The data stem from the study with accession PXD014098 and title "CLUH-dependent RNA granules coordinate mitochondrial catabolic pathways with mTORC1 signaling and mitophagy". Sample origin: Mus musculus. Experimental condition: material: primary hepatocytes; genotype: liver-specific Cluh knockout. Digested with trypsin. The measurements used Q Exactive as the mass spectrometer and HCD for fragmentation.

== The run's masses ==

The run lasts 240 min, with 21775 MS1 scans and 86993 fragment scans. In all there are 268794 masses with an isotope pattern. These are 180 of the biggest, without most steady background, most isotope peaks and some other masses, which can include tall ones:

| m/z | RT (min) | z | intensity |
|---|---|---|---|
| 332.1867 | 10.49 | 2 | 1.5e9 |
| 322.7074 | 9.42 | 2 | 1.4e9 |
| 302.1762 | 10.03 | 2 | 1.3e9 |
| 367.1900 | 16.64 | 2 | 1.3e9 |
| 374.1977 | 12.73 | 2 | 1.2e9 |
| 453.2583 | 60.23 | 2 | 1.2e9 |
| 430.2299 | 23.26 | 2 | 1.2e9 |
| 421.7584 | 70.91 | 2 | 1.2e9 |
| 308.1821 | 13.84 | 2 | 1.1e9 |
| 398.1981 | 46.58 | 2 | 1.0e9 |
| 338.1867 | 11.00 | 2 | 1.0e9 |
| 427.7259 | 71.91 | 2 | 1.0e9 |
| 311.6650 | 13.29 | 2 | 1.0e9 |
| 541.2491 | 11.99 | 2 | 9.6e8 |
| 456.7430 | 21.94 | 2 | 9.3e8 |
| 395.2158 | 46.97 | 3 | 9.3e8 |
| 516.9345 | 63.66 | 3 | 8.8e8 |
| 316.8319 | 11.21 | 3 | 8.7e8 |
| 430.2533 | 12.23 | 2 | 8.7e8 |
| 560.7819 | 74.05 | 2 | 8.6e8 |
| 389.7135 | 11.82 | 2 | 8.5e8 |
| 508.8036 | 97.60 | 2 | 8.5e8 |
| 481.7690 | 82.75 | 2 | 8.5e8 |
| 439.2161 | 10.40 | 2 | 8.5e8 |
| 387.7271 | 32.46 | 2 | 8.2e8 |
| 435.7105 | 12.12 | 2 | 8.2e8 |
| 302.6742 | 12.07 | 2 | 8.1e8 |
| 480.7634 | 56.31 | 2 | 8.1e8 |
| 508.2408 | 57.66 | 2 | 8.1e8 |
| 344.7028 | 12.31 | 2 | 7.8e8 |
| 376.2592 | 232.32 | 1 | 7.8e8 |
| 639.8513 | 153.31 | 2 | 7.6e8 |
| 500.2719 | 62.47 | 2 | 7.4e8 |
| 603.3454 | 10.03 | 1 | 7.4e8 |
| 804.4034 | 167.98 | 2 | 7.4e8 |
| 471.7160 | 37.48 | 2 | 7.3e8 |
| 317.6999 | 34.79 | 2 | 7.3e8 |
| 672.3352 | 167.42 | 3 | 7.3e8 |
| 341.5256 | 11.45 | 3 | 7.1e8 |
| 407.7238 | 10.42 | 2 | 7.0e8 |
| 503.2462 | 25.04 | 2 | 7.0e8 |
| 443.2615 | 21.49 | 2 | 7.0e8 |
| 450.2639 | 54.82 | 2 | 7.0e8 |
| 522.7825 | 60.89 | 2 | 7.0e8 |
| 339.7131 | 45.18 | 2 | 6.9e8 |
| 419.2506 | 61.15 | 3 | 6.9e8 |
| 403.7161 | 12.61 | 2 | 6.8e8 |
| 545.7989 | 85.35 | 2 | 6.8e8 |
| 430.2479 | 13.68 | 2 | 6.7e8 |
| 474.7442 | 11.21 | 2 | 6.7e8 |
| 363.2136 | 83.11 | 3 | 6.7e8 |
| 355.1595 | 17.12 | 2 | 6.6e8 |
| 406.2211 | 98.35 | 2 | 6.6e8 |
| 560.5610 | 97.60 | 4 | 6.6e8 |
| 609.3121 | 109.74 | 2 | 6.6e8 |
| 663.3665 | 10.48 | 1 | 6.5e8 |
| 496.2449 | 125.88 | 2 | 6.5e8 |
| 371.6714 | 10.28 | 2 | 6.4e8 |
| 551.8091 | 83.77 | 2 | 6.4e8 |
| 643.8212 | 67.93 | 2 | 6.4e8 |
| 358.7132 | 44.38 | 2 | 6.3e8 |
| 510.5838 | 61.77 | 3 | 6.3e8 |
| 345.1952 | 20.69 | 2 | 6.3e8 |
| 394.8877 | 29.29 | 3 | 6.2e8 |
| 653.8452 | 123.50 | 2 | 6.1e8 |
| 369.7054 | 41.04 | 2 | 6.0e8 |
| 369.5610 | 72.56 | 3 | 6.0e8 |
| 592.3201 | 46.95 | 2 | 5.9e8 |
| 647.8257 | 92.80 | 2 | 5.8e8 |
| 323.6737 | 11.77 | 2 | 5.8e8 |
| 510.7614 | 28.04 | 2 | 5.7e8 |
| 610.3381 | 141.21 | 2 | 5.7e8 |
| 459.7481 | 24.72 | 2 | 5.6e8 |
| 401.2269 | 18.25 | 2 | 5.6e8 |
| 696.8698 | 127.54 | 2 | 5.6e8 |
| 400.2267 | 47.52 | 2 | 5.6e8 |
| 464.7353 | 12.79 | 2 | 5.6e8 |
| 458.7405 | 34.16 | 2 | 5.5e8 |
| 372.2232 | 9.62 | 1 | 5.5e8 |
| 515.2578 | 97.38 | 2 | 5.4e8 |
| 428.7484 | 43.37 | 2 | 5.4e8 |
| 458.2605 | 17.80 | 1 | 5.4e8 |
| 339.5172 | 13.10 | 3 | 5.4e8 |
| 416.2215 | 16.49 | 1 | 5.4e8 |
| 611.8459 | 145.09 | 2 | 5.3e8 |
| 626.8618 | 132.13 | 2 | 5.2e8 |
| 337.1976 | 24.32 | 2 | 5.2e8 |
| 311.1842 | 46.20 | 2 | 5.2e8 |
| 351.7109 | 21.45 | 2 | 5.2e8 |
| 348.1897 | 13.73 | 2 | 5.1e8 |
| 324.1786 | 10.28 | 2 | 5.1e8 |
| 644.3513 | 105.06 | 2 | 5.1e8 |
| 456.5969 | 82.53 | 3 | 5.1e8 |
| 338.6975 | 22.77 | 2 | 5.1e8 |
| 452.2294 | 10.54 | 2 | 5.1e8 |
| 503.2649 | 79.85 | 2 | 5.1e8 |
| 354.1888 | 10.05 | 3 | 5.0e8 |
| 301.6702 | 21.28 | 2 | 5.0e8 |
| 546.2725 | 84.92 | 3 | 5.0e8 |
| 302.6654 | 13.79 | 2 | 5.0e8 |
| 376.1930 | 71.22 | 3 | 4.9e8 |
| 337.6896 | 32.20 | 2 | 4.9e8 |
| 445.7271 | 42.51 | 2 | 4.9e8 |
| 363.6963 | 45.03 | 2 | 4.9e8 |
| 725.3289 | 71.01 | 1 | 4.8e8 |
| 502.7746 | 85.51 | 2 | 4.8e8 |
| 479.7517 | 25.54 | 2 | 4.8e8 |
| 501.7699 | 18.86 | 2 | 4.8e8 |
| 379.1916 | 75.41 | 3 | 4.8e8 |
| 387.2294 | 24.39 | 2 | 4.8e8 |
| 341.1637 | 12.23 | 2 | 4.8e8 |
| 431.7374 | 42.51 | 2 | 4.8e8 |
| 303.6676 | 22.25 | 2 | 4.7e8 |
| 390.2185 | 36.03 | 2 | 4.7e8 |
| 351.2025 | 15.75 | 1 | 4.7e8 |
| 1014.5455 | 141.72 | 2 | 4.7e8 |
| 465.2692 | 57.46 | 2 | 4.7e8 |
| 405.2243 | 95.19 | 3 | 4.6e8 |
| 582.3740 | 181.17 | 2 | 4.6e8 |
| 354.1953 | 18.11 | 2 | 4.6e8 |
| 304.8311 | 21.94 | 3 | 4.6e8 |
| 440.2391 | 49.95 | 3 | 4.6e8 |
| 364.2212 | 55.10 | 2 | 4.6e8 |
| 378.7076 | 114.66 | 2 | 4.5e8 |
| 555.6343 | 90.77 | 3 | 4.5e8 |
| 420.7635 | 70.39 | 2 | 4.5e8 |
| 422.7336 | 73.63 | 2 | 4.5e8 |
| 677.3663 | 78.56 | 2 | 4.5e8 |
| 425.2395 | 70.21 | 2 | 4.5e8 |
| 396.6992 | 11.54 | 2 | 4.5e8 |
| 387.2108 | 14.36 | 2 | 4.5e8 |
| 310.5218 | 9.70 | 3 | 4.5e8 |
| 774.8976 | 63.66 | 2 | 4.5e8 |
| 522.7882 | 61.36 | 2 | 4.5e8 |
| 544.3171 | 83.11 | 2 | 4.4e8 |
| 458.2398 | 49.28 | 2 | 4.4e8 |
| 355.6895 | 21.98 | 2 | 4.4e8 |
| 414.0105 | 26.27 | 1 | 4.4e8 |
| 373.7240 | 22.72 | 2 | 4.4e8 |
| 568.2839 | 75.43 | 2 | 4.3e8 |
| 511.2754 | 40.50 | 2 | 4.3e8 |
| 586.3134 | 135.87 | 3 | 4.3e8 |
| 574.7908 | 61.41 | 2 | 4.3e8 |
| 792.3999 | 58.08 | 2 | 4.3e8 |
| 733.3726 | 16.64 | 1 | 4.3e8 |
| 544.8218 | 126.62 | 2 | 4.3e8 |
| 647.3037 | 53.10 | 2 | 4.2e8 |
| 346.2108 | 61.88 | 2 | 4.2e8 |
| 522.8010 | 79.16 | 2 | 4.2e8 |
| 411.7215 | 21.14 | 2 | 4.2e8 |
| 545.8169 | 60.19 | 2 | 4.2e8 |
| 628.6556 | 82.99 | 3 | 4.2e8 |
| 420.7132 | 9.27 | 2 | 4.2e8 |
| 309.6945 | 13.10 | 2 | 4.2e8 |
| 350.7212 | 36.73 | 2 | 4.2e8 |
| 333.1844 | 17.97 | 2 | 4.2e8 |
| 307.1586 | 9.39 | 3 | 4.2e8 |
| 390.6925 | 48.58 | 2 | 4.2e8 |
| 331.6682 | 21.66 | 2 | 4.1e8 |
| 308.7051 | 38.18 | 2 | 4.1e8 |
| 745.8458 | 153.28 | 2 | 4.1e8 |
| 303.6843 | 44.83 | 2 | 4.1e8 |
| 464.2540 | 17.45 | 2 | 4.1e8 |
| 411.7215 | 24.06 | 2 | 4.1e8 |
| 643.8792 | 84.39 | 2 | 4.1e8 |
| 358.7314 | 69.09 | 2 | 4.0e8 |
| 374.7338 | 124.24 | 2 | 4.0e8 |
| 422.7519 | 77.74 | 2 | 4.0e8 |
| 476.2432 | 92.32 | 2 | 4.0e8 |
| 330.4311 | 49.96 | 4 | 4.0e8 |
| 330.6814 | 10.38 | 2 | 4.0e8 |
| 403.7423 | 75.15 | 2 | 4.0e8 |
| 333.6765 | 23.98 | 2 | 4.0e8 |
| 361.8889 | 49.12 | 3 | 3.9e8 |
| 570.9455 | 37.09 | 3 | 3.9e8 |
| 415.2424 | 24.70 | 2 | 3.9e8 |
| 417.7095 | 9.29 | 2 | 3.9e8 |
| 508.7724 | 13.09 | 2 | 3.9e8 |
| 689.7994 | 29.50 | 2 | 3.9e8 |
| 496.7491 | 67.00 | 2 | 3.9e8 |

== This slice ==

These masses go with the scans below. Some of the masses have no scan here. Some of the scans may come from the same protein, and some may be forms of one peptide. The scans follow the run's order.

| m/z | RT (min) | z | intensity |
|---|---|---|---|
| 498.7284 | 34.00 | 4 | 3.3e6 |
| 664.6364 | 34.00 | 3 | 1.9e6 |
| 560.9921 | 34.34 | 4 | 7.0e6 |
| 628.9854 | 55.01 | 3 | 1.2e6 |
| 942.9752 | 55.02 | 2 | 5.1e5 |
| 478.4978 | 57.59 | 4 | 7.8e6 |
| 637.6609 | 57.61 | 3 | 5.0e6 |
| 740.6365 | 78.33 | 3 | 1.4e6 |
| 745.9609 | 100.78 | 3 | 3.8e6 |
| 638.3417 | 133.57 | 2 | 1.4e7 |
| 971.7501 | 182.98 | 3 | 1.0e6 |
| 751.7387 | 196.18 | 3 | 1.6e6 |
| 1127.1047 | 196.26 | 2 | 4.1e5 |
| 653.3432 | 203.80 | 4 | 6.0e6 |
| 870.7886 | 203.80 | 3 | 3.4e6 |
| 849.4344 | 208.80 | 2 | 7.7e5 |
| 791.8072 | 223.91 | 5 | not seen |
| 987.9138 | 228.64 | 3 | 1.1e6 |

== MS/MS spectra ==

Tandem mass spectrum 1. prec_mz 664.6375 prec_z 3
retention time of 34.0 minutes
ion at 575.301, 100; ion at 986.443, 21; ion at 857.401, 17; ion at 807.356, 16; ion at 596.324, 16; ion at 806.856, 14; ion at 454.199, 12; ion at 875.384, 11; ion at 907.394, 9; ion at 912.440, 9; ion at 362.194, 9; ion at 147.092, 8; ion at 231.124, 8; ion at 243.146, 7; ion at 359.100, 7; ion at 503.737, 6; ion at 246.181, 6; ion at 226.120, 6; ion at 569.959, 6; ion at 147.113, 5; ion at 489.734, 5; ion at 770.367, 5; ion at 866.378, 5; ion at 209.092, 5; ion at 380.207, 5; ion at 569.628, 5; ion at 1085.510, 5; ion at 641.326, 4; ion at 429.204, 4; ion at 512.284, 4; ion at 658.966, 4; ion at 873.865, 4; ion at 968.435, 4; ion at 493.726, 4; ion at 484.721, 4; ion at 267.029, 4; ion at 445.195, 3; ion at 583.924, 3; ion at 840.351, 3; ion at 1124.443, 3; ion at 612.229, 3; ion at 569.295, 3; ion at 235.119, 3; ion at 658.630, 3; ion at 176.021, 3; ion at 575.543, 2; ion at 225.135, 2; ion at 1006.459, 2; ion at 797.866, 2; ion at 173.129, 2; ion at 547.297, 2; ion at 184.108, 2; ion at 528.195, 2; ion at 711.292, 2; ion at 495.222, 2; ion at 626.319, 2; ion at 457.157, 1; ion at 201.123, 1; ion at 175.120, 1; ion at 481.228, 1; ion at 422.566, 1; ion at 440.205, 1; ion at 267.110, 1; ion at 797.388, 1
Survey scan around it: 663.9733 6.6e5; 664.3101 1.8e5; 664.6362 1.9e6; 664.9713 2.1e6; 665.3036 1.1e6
Peak assignments: {"986.443": "y8", "857.401": "y7", "807.356": "y14²⁺+i", "806.856": "y14²⁺", "454.199": "b8²⁺", "875.384": "y15²⁺", "907.394": "b8", "362.194": "b3-H2O", "243.146": "b2", "503.737": "b9²⁺", "246.181": "y2", "226.120": "b2-NH3", "147.113": "y1", "770.367": "y6", "866.378": "y15-H2O²⁺", "380.207": "b3", "1085.510": "y9", "641.326": "y5", "429.204": "y7²⁺", "512.284": "y4", "658.966": "precursor-NH3³⁺", "873.865": "b15²⁺", "968.435": "y8-H2O", "493.726": "y8²⁺", "484.721": "y8-H2O²⁺", "445.195": "b8-H2O²⁺", "583.924": "y15³⁺", "235.119": "internal-HP", "658.630": "precursor-H2O³⁺", "225.135": "b2-H2O", "1006.459": "b9", "528.195": "internal-PDEDA", "495.222": "b9-NH3²⁺", "457.157": "internal-PDED", "267.110": "internal-EH"}
ID: NKHPDEDAVESEEHEVK (confidence 99%)

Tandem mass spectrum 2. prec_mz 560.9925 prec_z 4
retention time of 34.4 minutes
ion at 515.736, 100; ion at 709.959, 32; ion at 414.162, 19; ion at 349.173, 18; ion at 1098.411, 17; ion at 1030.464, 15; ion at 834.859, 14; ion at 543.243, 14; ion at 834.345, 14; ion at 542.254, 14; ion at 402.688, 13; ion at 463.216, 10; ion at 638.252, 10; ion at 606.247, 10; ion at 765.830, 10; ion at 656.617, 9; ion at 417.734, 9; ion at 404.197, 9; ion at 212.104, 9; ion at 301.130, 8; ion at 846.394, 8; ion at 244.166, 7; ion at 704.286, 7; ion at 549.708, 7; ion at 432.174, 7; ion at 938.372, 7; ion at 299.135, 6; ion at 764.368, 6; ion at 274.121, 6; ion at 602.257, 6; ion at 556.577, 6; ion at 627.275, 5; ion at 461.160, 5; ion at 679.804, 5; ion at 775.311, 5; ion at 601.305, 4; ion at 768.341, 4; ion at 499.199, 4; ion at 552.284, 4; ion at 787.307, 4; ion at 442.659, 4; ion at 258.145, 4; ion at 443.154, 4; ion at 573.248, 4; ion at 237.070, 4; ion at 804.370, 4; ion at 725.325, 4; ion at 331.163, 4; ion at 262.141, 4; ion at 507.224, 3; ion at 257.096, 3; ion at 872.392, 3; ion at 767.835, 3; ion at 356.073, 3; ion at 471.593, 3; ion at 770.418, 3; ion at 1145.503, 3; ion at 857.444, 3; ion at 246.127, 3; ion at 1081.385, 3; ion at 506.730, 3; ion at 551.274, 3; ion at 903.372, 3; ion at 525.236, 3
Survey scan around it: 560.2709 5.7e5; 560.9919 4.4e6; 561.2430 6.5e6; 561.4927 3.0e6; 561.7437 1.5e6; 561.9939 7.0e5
Peak assignments: {"515.736": "y8²⁺", "709.959": "y17³⁺", "1030.464": "y8", "402.688": "y6²⁺", "606.247": "b10²⁺", "765.830": "y13²⁺", "656.617": "y16³⁺", "404.197": "y3", "301.130": "internal-YH", "244.166": "y2", "274.121": "b2", "602.257": "y15³⁺", "556.577": "y14³⁺", "627.275": "internal-PEERD", "461.160": "internal-C[Carbamidomethyl]YH", "679.804": "y11²⁺", "775.311": "b13-NH3²⁺", "499.199": "b8²⁺", "787.307": "internal-PEERDC[Carbamidomethyl]", "573.248": "y9²⁺", "804.370": "y6", "507.224": "y8-NH3²⁺", "1145.503": "y9", "246.127": "a2", "506.730": "y8-H2O²⁺"}
ID: IC[Carbamidomethyl]YHHGDNVDPEERDC[Carbamidomethyl]PK (confidence 99%)

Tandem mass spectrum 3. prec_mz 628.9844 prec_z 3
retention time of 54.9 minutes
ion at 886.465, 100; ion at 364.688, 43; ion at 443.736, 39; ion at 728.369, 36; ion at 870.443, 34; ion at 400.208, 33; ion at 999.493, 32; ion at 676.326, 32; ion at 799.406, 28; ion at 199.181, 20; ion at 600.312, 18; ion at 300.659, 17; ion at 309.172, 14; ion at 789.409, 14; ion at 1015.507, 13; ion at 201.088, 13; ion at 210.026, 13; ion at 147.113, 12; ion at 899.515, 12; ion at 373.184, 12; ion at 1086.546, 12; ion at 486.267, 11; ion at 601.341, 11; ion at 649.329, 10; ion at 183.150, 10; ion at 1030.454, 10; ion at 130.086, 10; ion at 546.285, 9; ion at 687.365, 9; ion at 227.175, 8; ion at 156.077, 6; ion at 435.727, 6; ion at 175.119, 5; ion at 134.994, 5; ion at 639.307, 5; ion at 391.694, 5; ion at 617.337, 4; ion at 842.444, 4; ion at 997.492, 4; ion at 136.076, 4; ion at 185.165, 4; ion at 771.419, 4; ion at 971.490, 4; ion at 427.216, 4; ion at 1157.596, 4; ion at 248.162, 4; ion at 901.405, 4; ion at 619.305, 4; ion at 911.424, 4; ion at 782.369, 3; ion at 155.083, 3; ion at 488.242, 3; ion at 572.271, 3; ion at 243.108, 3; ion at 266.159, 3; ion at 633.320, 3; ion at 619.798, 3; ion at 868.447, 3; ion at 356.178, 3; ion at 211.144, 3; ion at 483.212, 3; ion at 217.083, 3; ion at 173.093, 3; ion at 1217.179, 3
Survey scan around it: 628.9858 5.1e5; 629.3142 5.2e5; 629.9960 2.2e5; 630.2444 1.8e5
Peak assignments: {"886.465": "y8", "364.688": "b6²⁺", "443.736": "y8²⁺", "728.369": "b6", "870.443": "b8", "400.208": "b7²⁺", "999.493": "b9", "676.326": "y6", "799.406": "b7", "600.312": "b5", "300.659": "b5²⁺", "789.409": "y7", "1015.507": "y9", "201.088": "internal-AE", "147.113": "y1", "373.184": "b3", "1086.546": "y10", "486.267": "b4", "183.150": "internal-PL-CO", "130.086": "y1-NH3", "435.727": "b8²⁺", "639.307": "internal-PLGNQE", "391.694": "b7-NH3²⁺", "842.444": "a8", "997.492": "y9-H2O", "971.490": "a9", "427.216": "b8-NH3²⁺", "248.162": "y2", "619.305": "y5", "488.242": "y4-NH3", "243.108": "internal-NQ", "868.447": "y8-H2O", "356.178": "b6-NH3²⁺", "211.144": "internal-PL", "217.083": "internal-SE", "173.093": "internal-AE-CO"}
ID: RSELNQAAEPLGNQETK (confidence 99%)

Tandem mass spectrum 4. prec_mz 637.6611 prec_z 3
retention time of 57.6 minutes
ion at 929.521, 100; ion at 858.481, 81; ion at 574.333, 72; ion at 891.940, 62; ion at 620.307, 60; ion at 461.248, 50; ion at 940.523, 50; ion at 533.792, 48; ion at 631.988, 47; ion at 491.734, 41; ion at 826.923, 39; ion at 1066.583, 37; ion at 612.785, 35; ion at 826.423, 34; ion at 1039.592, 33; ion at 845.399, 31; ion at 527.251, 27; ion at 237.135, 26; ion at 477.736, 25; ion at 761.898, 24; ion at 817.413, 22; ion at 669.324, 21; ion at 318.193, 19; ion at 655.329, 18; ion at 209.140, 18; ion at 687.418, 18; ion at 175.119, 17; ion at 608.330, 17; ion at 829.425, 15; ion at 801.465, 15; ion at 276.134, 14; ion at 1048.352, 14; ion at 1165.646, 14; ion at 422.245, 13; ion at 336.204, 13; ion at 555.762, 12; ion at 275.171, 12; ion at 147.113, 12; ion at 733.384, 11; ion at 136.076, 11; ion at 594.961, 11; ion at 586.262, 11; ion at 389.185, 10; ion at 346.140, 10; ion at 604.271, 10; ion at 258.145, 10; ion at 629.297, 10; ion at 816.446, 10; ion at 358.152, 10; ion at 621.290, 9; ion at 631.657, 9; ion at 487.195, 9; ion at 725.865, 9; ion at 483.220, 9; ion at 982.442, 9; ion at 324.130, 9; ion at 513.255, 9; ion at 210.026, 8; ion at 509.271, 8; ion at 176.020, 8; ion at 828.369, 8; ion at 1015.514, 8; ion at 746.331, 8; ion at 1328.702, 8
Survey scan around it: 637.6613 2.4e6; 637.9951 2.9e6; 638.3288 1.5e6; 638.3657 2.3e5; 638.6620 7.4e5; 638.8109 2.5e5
Peak assignments: {"929.521": "y9", "858.481": "y8", "574.333": "y5", "891.940": "y16²⁺", "461.248": "y4", "533.792": "y10²⁺", "631.988": "precursor-NH3³⁺", "491.734": "b8²⁺", "826.923": "y15²⁺+i", "1066.583": "y10", "612.785": "b11²⁺", "826.423": "y15²⁺", "845.399": "b7", "527.251": "b9²⁺", "237.135": "internal-VH", "761.898": "y14²⁺", "817.413": "y15-H2O²⁺", "669.324": "b12²⁺", "209.140": "internal-VH-CO", "687.418": "y6", "175.119": "y1", "801.465": "y7", "1165.646": "y11", "555.762": "b10²⁺", "733.384": "y13²⁺", "136.076": "immonium Y", "594.961": "y16³⁺", "389.185": "b3", "604.271": "b11-NH3²⁺", "358.152": "internal-GHY", "631.657": "precursor-H2O³⁺", "487.195": "internal-EGHY", "725.865": "b13²⁺", "483.220": "b8-NH3²⁺", "324.130": "internal-EGH", "828.369": "b7-NH3", "746.331": "b6", "1328.702": "y12"}
ID: KMEGHYVHAGNILGTQR (confidence 99%)

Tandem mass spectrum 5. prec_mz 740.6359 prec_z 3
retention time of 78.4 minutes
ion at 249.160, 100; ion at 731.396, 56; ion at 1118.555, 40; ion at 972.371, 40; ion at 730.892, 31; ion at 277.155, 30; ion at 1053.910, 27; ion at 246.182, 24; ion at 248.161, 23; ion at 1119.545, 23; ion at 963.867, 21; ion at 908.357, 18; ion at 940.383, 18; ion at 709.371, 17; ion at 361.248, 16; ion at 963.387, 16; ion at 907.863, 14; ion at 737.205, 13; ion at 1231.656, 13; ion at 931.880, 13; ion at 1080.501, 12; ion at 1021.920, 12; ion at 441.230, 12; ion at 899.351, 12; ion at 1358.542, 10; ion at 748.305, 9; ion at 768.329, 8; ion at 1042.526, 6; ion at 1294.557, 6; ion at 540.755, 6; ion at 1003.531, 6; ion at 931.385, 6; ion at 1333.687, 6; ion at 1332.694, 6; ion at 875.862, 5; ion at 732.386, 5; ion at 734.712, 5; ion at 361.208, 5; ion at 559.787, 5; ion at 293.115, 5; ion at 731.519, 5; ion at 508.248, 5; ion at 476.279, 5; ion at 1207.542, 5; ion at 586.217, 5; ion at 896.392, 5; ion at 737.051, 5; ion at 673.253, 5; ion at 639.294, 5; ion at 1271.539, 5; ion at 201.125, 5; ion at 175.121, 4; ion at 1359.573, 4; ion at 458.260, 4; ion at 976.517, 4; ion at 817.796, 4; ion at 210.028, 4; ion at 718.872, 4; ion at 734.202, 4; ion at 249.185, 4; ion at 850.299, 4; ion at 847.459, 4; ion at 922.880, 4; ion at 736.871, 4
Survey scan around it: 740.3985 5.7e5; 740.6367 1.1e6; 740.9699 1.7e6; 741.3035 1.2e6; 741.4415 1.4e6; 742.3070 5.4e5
Peak assignments: {"249.160": "a2", "972.371": "y16²⁺", "277.155": "b2", "1053.910": "y17²⁺", "246.182": "y2", "963.867": "y16-NH3²⁺", "908.357": "y15²⁺+i", "940.383": "y16-CH4SO²⁺", "963.387": "y16-H2O²⁺", "907.863": "y15²⁺", "899.351": "y15-NH3²⁺", "1358.542": "y11", "748.305": "y12²⁺", "768.329": "y6", "931.385": "b8-H2O", "875.862": "y15-CH4SO²⁺", "361.208": "y3", "293.115": "internal-YE", "508.248": "y4", "896.392": "y7", "639.294": "y5"}
ID: IYEGMMHSSC[Carbamidomethyl]QQEMM[Oxidation]DVK (confidence 90%); else IYEGMMHSSC[Carbamidomethyl]QQEM[Oxidation]MDVK (confidence 10%)

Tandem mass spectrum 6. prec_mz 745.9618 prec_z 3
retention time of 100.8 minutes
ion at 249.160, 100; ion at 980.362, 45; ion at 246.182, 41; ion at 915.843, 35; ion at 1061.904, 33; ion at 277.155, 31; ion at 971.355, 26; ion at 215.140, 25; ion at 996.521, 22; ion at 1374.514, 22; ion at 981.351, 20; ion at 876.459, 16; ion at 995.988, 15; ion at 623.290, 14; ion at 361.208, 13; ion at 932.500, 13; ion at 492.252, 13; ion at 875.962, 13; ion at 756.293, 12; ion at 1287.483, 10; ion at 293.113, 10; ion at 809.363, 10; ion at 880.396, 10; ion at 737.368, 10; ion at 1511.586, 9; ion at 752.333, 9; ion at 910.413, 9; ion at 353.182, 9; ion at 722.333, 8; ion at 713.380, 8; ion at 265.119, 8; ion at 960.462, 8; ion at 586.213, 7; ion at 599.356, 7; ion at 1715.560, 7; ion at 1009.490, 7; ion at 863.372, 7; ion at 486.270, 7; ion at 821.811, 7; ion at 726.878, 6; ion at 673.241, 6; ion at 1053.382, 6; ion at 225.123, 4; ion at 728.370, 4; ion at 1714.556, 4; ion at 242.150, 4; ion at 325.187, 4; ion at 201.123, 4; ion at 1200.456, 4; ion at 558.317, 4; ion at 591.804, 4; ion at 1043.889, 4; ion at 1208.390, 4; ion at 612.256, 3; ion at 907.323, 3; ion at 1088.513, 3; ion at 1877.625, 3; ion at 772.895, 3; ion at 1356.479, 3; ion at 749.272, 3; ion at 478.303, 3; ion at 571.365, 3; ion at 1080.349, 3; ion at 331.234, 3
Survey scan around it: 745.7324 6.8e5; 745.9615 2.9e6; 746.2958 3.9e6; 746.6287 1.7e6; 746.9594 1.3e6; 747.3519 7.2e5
Compared with scan 5, this peptide measures about 15.98 Da heavier. The peaks in common include scan 5's b2, y2 and y3. Shifted by that mass, divided by the ion's charge: scan 5's y11 to 1374.514, y12²⁺ to 756.293, y15²⁺ to 915.843, y16²⁺ to 980.362, y17²⁺ to 1061.904.
Peak assignments: {"249.160": "a2", "980.362": "y16²⁺", "246.182": "y2", "915.843": "y15²⁺", "1061.904": "y17²⁺", "277.155": "b2", "971.355": "y16-H2O²⁺", "1374.514": "y11", "361.208": "y3", "756.293": "y12²⁺", "1287.483": "y10", "293.113": "internal-YE", "1511.586": "y12", "821.811": "y13²⁺", "1053.382": "y17-NH3²⁺", "1200.456": "y9", "907.323": "y15-NH3²⁺"}
ID: IYEGMMHSSC[Carbamidomethyl]QQEM[Oxidation]M[Oxidation]DVK (confidence 85%)

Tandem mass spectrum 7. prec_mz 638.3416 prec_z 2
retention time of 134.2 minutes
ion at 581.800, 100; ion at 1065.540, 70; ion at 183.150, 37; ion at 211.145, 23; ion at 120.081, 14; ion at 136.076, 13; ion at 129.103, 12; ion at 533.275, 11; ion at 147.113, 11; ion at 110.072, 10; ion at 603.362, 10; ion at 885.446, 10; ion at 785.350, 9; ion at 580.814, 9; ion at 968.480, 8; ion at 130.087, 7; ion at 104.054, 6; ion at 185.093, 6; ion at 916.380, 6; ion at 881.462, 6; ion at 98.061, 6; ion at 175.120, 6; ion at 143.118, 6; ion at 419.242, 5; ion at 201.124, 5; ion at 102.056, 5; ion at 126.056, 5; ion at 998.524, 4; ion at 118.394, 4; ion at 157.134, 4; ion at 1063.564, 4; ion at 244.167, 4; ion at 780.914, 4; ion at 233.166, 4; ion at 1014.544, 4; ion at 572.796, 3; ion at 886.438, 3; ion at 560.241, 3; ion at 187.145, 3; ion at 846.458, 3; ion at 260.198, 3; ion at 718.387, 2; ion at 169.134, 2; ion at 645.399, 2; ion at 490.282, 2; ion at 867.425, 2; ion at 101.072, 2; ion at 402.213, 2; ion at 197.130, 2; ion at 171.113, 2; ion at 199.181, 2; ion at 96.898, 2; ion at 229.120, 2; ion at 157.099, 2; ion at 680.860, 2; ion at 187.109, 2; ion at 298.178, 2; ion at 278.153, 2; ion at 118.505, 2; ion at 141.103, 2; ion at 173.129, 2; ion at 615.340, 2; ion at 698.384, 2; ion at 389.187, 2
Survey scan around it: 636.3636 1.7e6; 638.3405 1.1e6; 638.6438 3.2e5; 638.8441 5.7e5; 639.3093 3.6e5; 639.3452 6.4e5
Peak assignments: {"581.800": "y10²⁺", "1065.540": "y9", "183.150": "a2", "211.145": "b2", "120.081": "immonium F", "136.076": "immonium Y", "533.275": "y9²⁺", "603.362": "y5", "968.480": "y8", "185.093": "internal-PS", "881.462": "y7", "175.120": "y1", "419.242": "y3", "201.124": "internal-DL-CO", "572.796": "y10-H2O²⁺", "718.387": "y6", "490.282": "y4", "402.213": "y3-NH3", "229.120": "internal-DL", "157.099": "internal-PS-CO"}
ID: LPPSYDLAPFR (confidence 99%)

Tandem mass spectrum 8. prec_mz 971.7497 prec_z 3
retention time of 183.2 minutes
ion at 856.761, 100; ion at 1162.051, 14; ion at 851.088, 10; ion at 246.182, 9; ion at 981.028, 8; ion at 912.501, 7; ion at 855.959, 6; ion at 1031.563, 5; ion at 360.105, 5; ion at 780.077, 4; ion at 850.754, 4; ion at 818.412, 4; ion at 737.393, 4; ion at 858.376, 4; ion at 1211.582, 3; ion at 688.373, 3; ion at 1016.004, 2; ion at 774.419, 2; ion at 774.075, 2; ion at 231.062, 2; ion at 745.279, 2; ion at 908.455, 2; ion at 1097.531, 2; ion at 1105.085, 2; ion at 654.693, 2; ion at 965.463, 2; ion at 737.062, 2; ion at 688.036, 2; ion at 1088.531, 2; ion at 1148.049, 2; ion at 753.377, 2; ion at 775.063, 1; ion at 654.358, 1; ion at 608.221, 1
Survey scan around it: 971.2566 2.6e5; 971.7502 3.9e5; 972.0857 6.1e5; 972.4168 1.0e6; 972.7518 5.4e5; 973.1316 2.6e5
Peak assignments: none
ID: no confident match

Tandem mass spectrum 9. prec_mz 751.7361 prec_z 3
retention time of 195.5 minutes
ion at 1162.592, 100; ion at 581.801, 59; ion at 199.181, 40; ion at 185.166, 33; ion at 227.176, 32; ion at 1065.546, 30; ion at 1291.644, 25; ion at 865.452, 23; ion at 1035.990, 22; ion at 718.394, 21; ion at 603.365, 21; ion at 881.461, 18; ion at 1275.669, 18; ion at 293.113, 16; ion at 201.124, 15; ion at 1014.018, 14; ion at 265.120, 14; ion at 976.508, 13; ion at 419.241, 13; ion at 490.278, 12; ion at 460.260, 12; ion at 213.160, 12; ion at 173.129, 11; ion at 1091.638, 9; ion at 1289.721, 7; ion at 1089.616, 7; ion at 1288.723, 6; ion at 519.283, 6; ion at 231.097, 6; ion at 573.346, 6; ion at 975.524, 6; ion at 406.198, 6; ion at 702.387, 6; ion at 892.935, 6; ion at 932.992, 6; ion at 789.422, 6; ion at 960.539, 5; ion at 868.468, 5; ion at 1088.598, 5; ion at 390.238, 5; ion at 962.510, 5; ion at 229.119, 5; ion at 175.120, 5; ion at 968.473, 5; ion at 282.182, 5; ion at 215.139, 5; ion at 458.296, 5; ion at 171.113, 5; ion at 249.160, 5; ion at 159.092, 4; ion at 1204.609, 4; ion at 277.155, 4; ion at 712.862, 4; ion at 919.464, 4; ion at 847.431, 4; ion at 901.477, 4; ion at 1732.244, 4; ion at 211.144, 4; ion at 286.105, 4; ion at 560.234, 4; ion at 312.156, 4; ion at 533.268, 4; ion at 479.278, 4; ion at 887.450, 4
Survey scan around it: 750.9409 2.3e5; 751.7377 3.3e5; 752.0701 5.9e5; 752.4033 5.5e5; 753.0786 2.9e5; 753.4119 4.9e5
Against scan 7, this peptide measures about 977.52 Da heavier. Shared peaks include that scan's y4, y5, y6, y7, y8, y9, y9²⁺ and y10²⁺.
Peak assignments: {"1162.592": "y10", "581.801": "y10²⁺", "199.181": "a2", "227.176": "b2", "1065.546": "y9", "718.394": "y6", "603.365": "y5", "881.461": "y7", "1275.669": "y11", "293.113": "internal-YE", "201.124": "internal-LS", "1014.018": "y17²⁺", "265.120": "internal-YE-CO", "419.241": "y3", "490.278": "y4", "460.260": "internal-LSMK", "173.129": "internal-LS-CO", "1091.638": "b9", "519.283": "b4", "406.198": "internal-LYE", "702.387": "y12²⁺", "960.539": "b8-H2O", "390.238": "b3", "229.119": "internal-DL", "175.120": "y1", "968.473": "y8", "282.182": "internal-LAP", "249.160": "internal-LY-CO", "277.155": "internal-LY", "211.144": "internal-LP", "560.234": "internal-PPSYD", "533.268": "y9²⁺"}
ID: ILYELSMKLPPSYDLAPFR (confidence 99%)

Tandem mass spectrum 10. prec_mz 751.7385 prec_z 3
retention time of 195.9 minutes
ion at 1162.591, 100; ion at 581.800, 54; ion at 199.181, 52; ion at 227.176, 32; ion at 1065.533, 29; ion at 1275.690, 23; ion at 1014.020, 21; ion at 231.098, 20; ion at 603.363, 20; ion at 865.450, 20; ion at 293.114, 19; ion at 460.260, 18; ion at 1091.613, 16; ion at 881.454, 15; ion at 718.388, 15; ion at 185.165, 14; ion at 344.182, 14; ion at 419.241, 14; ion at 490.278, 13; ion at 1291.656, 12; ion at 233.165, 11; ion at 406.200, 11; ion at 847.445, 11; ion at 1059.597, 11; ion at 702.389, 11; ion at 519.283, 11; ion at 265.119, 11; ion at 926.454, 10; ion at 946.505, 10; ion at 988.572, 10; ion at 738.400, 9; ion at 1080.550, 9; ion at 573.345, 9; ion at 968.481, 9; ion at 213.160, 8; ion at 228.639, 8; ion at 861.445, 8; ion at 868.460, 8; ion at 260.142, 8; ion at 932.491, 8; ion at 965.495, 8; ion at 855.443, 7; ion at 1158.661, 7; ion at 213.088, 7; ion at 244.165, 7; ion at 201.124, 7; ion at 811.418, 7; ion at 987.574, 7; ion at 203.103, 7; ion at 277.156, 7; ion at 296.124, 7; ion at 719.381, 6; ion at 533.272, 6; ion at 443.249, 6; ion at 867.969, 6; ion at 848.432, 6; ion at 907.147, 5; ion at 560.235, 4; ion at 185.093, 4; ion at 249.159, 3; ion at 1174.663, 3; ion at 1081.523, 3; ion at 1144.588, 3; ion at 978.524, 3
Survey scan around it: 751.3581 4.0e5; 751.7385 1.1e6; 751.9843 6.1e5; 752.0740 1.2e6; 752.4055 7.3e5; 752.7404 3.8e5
Same precursor as scan 9 and at about the same time. The peaks in common include scan 9's y7, y8, y9, y9²⁺, y10, y10²⁺, y12²⁺ and y17²⁺.
Peak assignments: {"1162.591": "y10", "581.800": "y10²⁺", "199.181": "a2", "227.176": "b2", "1065.533": "y9", "1014.020": "y17²⁺", "603.363": "y5", "293.114": "internal-YE", "460.260": "internal-LSMK", "1091.613": "b9", "881.454": "y7", "718.388": "y6", "419.241": "y3", "490.278": "y4", "406.200": "internal-LYE", "702.389": "y12²⁺", "519.283": "b4", "265.119": "internal-YE-CO", "968.481": "y8", "260.142": "internal-MK", "932.491": "y16²⁺", "201.124": "internal-LS", "811.418": "y14²⁺", "277.156": "internal-LY", "533.272": "y9²⁺", "867.969": "y15²⁺", "560.235": "internal-PPSYD", "185.093": "internal-PS", "249.159": "internal-LY-CO", "1144.588": "y10-H2O"}
ID: ILYELSMKLPPSYDLAPFR (confidence 99%)

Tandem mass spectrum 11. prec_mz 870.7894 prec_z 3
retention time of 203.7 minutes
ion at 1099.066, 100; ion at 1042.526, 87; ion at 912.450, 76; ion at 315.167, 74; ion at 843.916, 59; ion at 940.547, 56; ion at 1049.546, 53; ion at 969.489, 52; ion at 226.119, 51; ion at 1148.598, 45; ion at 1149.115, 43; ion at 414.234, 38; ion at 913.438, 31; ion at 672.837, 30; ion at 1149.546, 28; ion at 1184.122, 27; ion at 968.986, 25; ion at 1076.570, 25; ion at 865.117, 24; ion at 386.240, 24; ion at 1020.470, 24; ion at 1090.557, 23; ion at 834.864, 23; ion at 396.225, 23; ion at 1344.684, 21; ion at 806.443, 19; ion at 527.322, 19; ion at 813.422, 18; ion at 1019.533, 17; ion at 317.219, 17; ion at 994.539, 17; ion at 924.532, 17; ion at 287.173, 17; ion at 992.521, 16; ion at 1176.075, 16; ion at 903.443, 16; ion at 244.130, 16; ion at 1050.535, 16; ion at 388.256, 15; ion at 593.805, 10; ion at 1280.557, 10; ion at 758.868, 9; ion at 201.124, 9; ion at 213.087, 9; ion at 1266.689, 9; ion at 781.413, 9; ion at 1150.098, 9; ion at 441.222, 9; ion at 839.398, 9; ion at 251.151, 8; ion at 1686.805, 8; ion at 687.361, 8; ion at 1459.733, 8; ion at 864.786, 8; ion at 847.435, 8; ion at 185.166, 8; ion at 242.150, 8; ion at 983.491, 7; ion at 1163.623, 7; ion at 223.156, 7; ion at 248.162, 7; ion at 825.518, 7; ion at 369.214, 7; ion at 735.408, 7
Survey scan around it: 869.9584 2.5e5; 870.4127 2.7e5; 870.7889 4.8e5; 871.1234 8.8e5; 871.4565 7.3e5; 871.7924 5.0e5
Peak assignments: {"1099.066": "y21²⁺", "1042.526": "y20²⁺", "912.450": "y18²⁺", "315.167": "b4", "843.916": "y17²⁺", "1049.546": "y10", "969.489": "y19²⁺+i", "226.119": "b3-H2O", "1148.598": "y22²⁺", "414.234": "b5", "672.837": "y13²⁺", "1184.122": "y23²⁺", "968.986": "y19²⁺", "865.117": "precursor-NH3³⁺", "386.240": "a5", "1090.557": "y21-NH3²⁺", "396.225": "b5-H2O", "1344.684": "y13", "806.443": "y8", "527.322": "b6", "813.422": "y24³⁺", "317.219": "y3", "924.532": "b9", "287.173": "a4", "992.521": "y9", "1176.075": "b24²⁺", "903.443": "y18-H2O²⁺", "244.130": "b3", "388.256": "y4", "593.805": "y11²⁺", "758.868": "y15²⁺", "1266.689": "b13", "781.413": "b16²⁺", "251.151": "internal-LH", "1686.805": "y17", "864.786": "precursor-H2O³⁺", "242.150": "internal-AAV", "223.156": "internal-LH-CO", "735.408": "y7"}
ID: ATAAVIFLHGLGDTGHGWAEAFAGIK (confidence 99%)

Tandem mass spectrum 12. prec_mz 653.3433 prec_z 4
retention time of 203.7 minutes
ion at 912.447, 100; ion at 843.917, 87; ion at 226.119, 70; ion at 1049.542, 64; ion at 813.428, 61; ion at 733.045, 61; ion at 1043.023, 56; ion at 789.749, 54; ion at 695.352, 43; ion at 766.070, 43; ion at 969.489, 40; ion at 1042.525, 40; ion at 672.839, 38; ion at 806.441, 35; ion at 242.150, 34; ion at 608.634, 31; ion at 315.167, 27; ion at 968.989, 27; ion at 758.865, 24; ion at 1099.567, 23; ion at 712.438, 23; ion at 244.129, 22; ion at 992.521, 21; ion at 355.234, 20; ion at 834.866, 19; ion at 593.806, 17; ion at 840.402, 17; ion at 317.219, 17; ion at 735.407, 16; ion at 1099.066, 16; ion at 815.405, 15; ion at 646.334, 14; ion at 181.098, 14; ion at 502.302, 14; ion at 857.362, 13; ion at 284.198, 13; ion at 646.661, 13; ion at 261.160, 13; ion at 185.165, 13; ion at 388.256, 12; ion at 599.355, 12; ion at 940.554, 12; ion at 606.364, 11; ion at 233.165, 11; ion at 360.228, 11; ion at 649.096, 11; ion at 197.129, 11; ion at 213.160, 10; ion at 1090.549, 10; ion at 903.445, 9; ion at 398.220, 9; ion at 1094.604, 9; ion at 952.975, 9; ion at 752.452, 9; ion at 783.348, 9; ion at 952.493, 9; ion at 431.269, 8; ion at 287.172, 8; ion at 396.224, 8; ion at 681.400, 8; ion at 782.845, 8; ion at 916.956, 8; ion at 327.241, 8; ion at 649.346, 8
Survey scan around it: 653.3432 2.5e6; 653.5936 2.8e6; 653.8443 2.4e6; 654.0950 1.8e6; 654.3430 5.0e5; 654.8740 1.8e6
The same neutral mass as scan 11, at another charge and at about the same time. Recurring here: that scan's y13²⁺, y15²⁺, y17²⁺, y18²⁺, y19²⁺, y20²⁺, y21²⁺ and y24³⁺.
Peak assignments: {"912.447": "y18²⁺", "843.917": "y17²⁺", "226.119": "b3-H2O", "1049.542": "y10", "813.428": "y24³⁺", "733.045": "y21³⁺", "1043.023": "y20²⁺+i", "789.749": "y23³⁺", "695.352": "y20³⁺", "766.070": "y22³⁺", "969.489": "y19²⁺+i", "1042.525": "y20²⁺", "672.839": "y13²⁺", "806.441": "y8", "242.150": "internal-AAV", "608.634": "y18³⁺", "315.167": "b4", "968.989": "y19²⁺", "758.865": "y15²⁺", "1099.567": "y21²⁺+i", "244.129": "b3", "992.521": "y9", "355.234": "internal-AAVI", "593.806": "y11²⁺", "317.219": "y3", "735.407": "y7", "1099.066": "y21²⁺", "815.405": "y16²⁺", "646.334": "y19³⁺", "284.198": "internal-AVI", "261.160": "internal-IF", "185.165": "internal-VI-CO", "388.256": "y4", "606.364": "y6", "233.165": "internal-IF-CO", "360.228": "internal-VIF", "213.160": "internal-VI", "1090.549": "y21-NH3²⁺", "903.445": "y18-H2O²⁺", "398.220": "internal-FLH", "431.269": "internal-AVIF", "287.172": "a4", "396.224": "b5-H2O"}
ID: ATAAVIFLHGLGDTGHGWAEAFAGIK (confidence 99%)

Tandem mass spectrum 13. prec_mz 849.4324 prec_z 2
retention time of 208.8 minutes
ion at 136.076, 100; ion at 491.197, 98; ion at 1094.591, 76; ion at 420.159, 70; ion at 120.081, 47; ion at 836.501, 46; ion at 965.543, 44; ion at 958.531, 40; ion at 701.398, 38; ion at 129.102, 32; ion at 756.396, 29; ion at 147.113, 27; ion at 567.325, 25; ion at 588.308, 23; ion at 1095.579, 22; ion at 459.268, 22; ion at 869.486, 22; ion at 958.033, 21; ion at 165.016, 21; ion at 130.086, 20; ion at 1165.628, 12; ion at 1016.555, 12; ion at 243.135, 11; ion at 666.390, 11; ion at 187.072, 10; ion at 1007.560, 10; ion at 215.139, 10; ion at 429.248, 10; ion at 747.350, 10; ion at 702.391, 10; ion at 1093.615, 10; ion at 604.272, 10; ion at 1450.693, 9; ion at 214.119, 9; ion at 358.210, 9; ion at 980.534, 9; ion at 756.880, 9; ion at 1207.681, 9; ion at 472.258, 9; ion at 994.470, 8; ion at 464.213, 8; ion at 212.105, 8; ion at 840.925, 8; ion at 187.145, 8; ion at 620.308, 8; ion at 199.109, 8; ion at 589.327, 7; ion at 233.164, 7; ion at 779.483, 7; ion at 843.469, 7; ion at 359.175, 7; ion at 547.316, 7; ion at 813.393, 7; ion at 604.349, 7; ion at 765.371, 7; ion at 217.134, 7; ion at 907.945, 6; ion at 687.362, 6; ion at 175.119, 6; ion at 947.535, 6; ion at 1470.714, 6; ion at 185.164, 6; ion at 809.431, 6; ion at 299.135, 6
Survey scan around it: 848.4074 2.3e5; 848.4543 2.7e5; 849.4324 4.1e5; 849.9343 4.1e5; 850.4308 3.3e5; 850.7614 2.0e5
Peak assignments: {"136.076": "immonium Y", "491.197": "b4", "1094.591": "y9", "420.159": "b3", "836.501": "y7", "965.543": "y8", "129.102": "y1-H2O", "147.113": "y1", "567.325": "y4", "130.086": "y1-NH3", "243.135": "internal-LE", "666.390": "y5", "187.072": "internal-EG", "215.139": "internal-LE-CO", "604.272": "b5", "1450.693": "b12", "1207.681": "y10", "840.925": "precursor-NH3²⁺", "779.483": "y6", "604.349": "y10²⁺", "947.535": "y8-H2O"}
ID: C[Pyro-carbamidomethyl]LYALEEGIVRYTK (confidence 70%)

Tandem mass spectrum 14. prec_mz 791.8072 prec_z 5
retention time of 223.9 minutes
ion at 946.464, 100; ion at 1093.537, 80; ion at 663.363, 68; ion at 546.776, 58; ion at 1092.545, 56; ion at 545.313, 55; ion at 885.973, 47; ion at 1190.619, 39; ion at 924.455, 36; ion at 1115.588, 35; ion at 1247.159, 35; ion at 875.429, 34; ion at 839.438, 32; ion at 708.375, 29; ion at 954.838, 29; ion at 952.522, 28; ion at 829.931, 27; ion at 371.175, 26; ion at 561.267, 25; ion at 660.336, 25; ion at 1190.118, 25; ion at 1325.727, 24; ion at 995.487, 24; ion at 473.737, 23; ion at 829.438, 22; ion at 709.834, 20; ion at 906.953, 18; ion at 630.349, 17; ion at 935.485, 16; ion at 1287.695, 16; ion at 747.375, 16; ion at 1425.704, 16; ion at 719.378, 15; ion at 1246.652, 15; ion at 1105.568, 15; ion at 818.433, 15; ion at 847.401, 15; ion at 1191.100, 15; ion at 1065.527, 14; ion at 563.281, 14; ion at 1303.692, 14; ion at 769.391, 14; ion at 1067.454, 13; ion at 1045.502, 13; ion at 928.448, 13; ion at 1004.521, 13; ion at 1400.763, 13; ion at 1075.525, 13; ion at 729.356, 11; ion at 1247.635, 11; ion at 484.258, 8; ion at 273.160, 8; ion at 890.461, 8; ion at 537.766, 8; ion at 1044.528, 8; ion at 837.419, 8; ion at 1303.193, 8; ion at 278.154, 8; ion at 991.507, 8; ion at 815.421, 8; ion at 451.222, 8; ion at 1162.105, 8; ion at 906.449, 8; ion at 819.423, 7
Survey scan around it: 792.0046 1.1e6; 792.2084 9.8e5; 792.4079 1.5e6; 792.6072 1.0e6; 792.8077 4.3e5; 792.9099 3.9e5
Peak assignments: {"946.464": "b10", "1093.537": "b11", "546.776": "y10²⁺", "1092.545": "y10", "545.313": "y5", "1190.619": "y22²⁺+i", "924.455": "y8", "1247.159": "y23²⁺+i", "875.429": "b9", "708.375": "y6", "954.838": "y26³⁺", "829.931": "y15-NH3²⁺", "371.175": "internal-PC[Carbamidomethyl]I", "561.267": "b6", "660.336": "b7", "1190.118": "y22²⁺", "995.487": "y9", "829.438": "y15-H2O²⁺", "906.953": "y16²⁺", "747.375": "b8", "1425.704": "y13", "719.378": "a8", "1246.652": "y23²⁺", "1303.692": "y24²⁺+i", "928.448": "b10-H2O", "1075.525": "b11-H2O", "729.356": "b8-H2O", "484.258": "internal-PC[Carbamidomethyl]IL", "273.160": "y5²⁺", "537.766": "y10-H2O²⁺", "837.419": "y7", "1303.193": "y24²⁺", "278.154": "y2", "906.449": "y8-H2O", "819.423": "y7-H2O"}
ID: VPGSYGVSQAFPC[Carbamidomethyl]ILGLDLAPHHIYGLPASEYPGLMK (confidence 99%)

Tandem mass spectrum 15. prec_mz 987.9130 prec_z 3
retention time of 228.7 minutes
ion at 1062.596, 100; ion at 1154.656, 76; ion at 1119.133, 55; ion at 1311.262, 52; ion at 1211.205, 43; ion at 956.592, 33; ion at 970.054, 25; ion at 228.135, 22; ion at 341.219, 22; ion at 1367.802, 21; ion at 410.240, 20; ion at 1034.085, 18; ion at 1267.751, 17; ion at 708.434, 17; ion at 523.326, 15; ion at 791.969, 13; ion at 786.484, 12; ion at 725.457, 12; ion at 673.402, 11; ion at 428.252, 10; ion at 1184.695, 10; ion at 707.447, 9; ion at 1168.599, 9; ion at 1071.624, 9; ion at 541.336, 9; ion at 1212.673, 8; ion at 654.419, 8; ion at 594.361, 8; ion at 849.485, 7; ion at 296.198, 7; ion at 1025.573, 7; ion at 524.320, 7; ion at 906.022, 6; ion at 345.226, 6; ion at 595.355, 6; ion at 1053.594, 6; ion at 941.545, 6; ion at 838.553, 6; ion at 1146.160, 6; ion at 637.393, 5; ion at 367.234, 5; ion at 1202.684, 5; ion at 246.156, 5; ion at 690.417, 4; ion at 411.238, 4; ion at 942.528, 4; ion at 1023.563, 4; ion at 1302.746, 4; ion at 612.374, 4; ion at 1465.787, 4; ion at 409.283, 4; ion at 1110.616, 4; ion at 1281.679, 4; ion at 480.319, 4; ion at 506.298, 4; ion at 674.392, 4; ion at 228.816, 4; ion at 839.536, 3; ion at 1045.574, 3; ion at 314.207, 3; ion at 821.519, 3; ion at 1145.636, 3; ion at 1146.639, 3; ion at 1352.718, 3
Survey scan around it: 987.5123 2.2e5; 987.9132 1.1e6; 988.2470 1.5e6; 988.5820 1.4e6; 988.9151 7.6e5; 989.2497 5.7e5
Peak assignments: {"1062.596": "y20²⁺", "1154.656": "y22²⁺", "1119.133": "y21²⁺", "1311.262": "y25²⁺", "1211.205": "y23²⁺", "956.592": "y9", "970.054": "y18²⁺", "228.135": "b2", "341.219": "b3", "1367.802": "y26²⁺", "410.240": "b4-H2O", "1034.085": "y19²⁺", "1267.751": "y24²⁺", "708.434": "b7-NH3", "523.326": "b5-H2O", "791.969": "y14²⁺", "786.484": "y7", "725.457": "b7", "673.402": "y6", "428.252": "b4", "1184.695": "y11", "707.447": "b7-H2O", "1071.624": "y10", "541.336": "b5", "654.419": "b6", "849.485": "y15²⁺", "296.198": "internal-LLS-H2O", "1025.573": "y19-NH3²⁺", "906.022": "y16²⁺", "345.226": "y3", "941.545": "y17²⁺", "637.393": "b6-NH3", "1202.684": "y23-NH3²⁺", "246.156": "y2", "1023.563": "b20-NH3²⁺", "1302.746": "y25-NH3²⁺", "1110.616": "y21-NH3²⁺", "314.207": "internal-LLS", "821.519": "b8-NH3"}
ID: NLLSLLALGQGALDRLELDGLLNTLVAR (confidence 99%)

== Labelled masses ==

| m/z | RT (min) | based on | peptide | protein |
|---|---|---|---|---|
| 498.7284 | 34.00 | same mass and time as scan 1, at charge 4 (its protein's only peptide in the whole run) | NKHPDEDAVESEEHEVK | Ppp4r2 (rests on one peptide) |
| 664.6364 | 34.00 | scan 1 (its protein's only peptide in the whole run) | NKHPDEDAVESEEHEVK | Ppp4r2 (rests on one peptide) |
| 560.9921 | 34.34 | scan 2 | IC[Carbamidomethyl]YHHGDNVDPEERDC[Carbamidomethyl]PK | Pipox |
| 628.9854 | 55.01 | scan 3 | RSELNQAAEPLGNQETK | Utp14a |
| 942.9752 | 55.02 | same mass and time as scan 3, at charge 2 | RSELNQAAEPLGNQETK | Utp14a |
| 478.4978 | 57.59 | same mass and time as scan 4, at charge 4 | KMEGHYVHAGNILGTQR | Mrpl27 |
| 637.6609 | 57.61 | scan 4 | KMEGHYVHAGNILGTQR | Mrpl27 |
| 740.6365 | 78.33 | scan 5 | IYEGMMHSSC[Carbamidomethyl]QQEMM[Oxidation]DVK (site uncertain) | Lypla1 |
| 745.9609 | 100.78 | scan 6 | IYEGMMHSSC[Carbamidomethyl]QQEM[Oxidation]M[Oxidation]DVK | Lypla1 |
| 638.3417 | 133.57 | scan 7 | LPPSYDLAPFR | Pipox |
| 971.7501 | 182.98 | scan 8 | unlabelled | - |
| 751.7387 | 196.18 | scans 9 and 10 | ILYELSMKLPPSYDLAPFR | Pipox |
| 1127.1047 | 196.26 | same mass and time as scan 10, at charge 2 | ILYELSMKLPPSYDLAPFR | Pipox |
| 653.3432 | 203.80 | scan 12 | ATAAVIFLHGLGDTGHGWAEAFAGIK | Lypla1 |
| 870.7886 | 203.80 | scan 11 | ATAAVIFLHGLGDTGHGWAEAFAGIK | Lypla1 |
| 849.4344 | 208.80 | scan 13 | C[Pyro-carbamidomethyl]LYALEEGIVRYTK (uncertain) | Mrpl27, if the peptide is right |
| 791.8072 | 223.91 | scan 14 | VPGSYGVSQAFPC[Carbamidomethyl]ILGLDLAPHHIYGLPASEYPGLMK | Pipox |
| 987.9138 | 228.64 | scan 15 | NLLSLLALGQGALDRLELDGLLNTLVAR | Slc39a4 |

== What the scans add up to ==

- Scans 2, 7, 9, 10 and 14: 4 peptides of Peroxisomal sarcosine oxidase (Pipox, Q9D826). These scans cover residues 233-287 and 360-378 of its 390 residues.
- Scans 5, 6, 11 and 12: 2 peptides of Acyl-protein thioesterase 1 (Lypla1, P97823). These scans cover residues 20-45 and 202-219 of its 230 residues.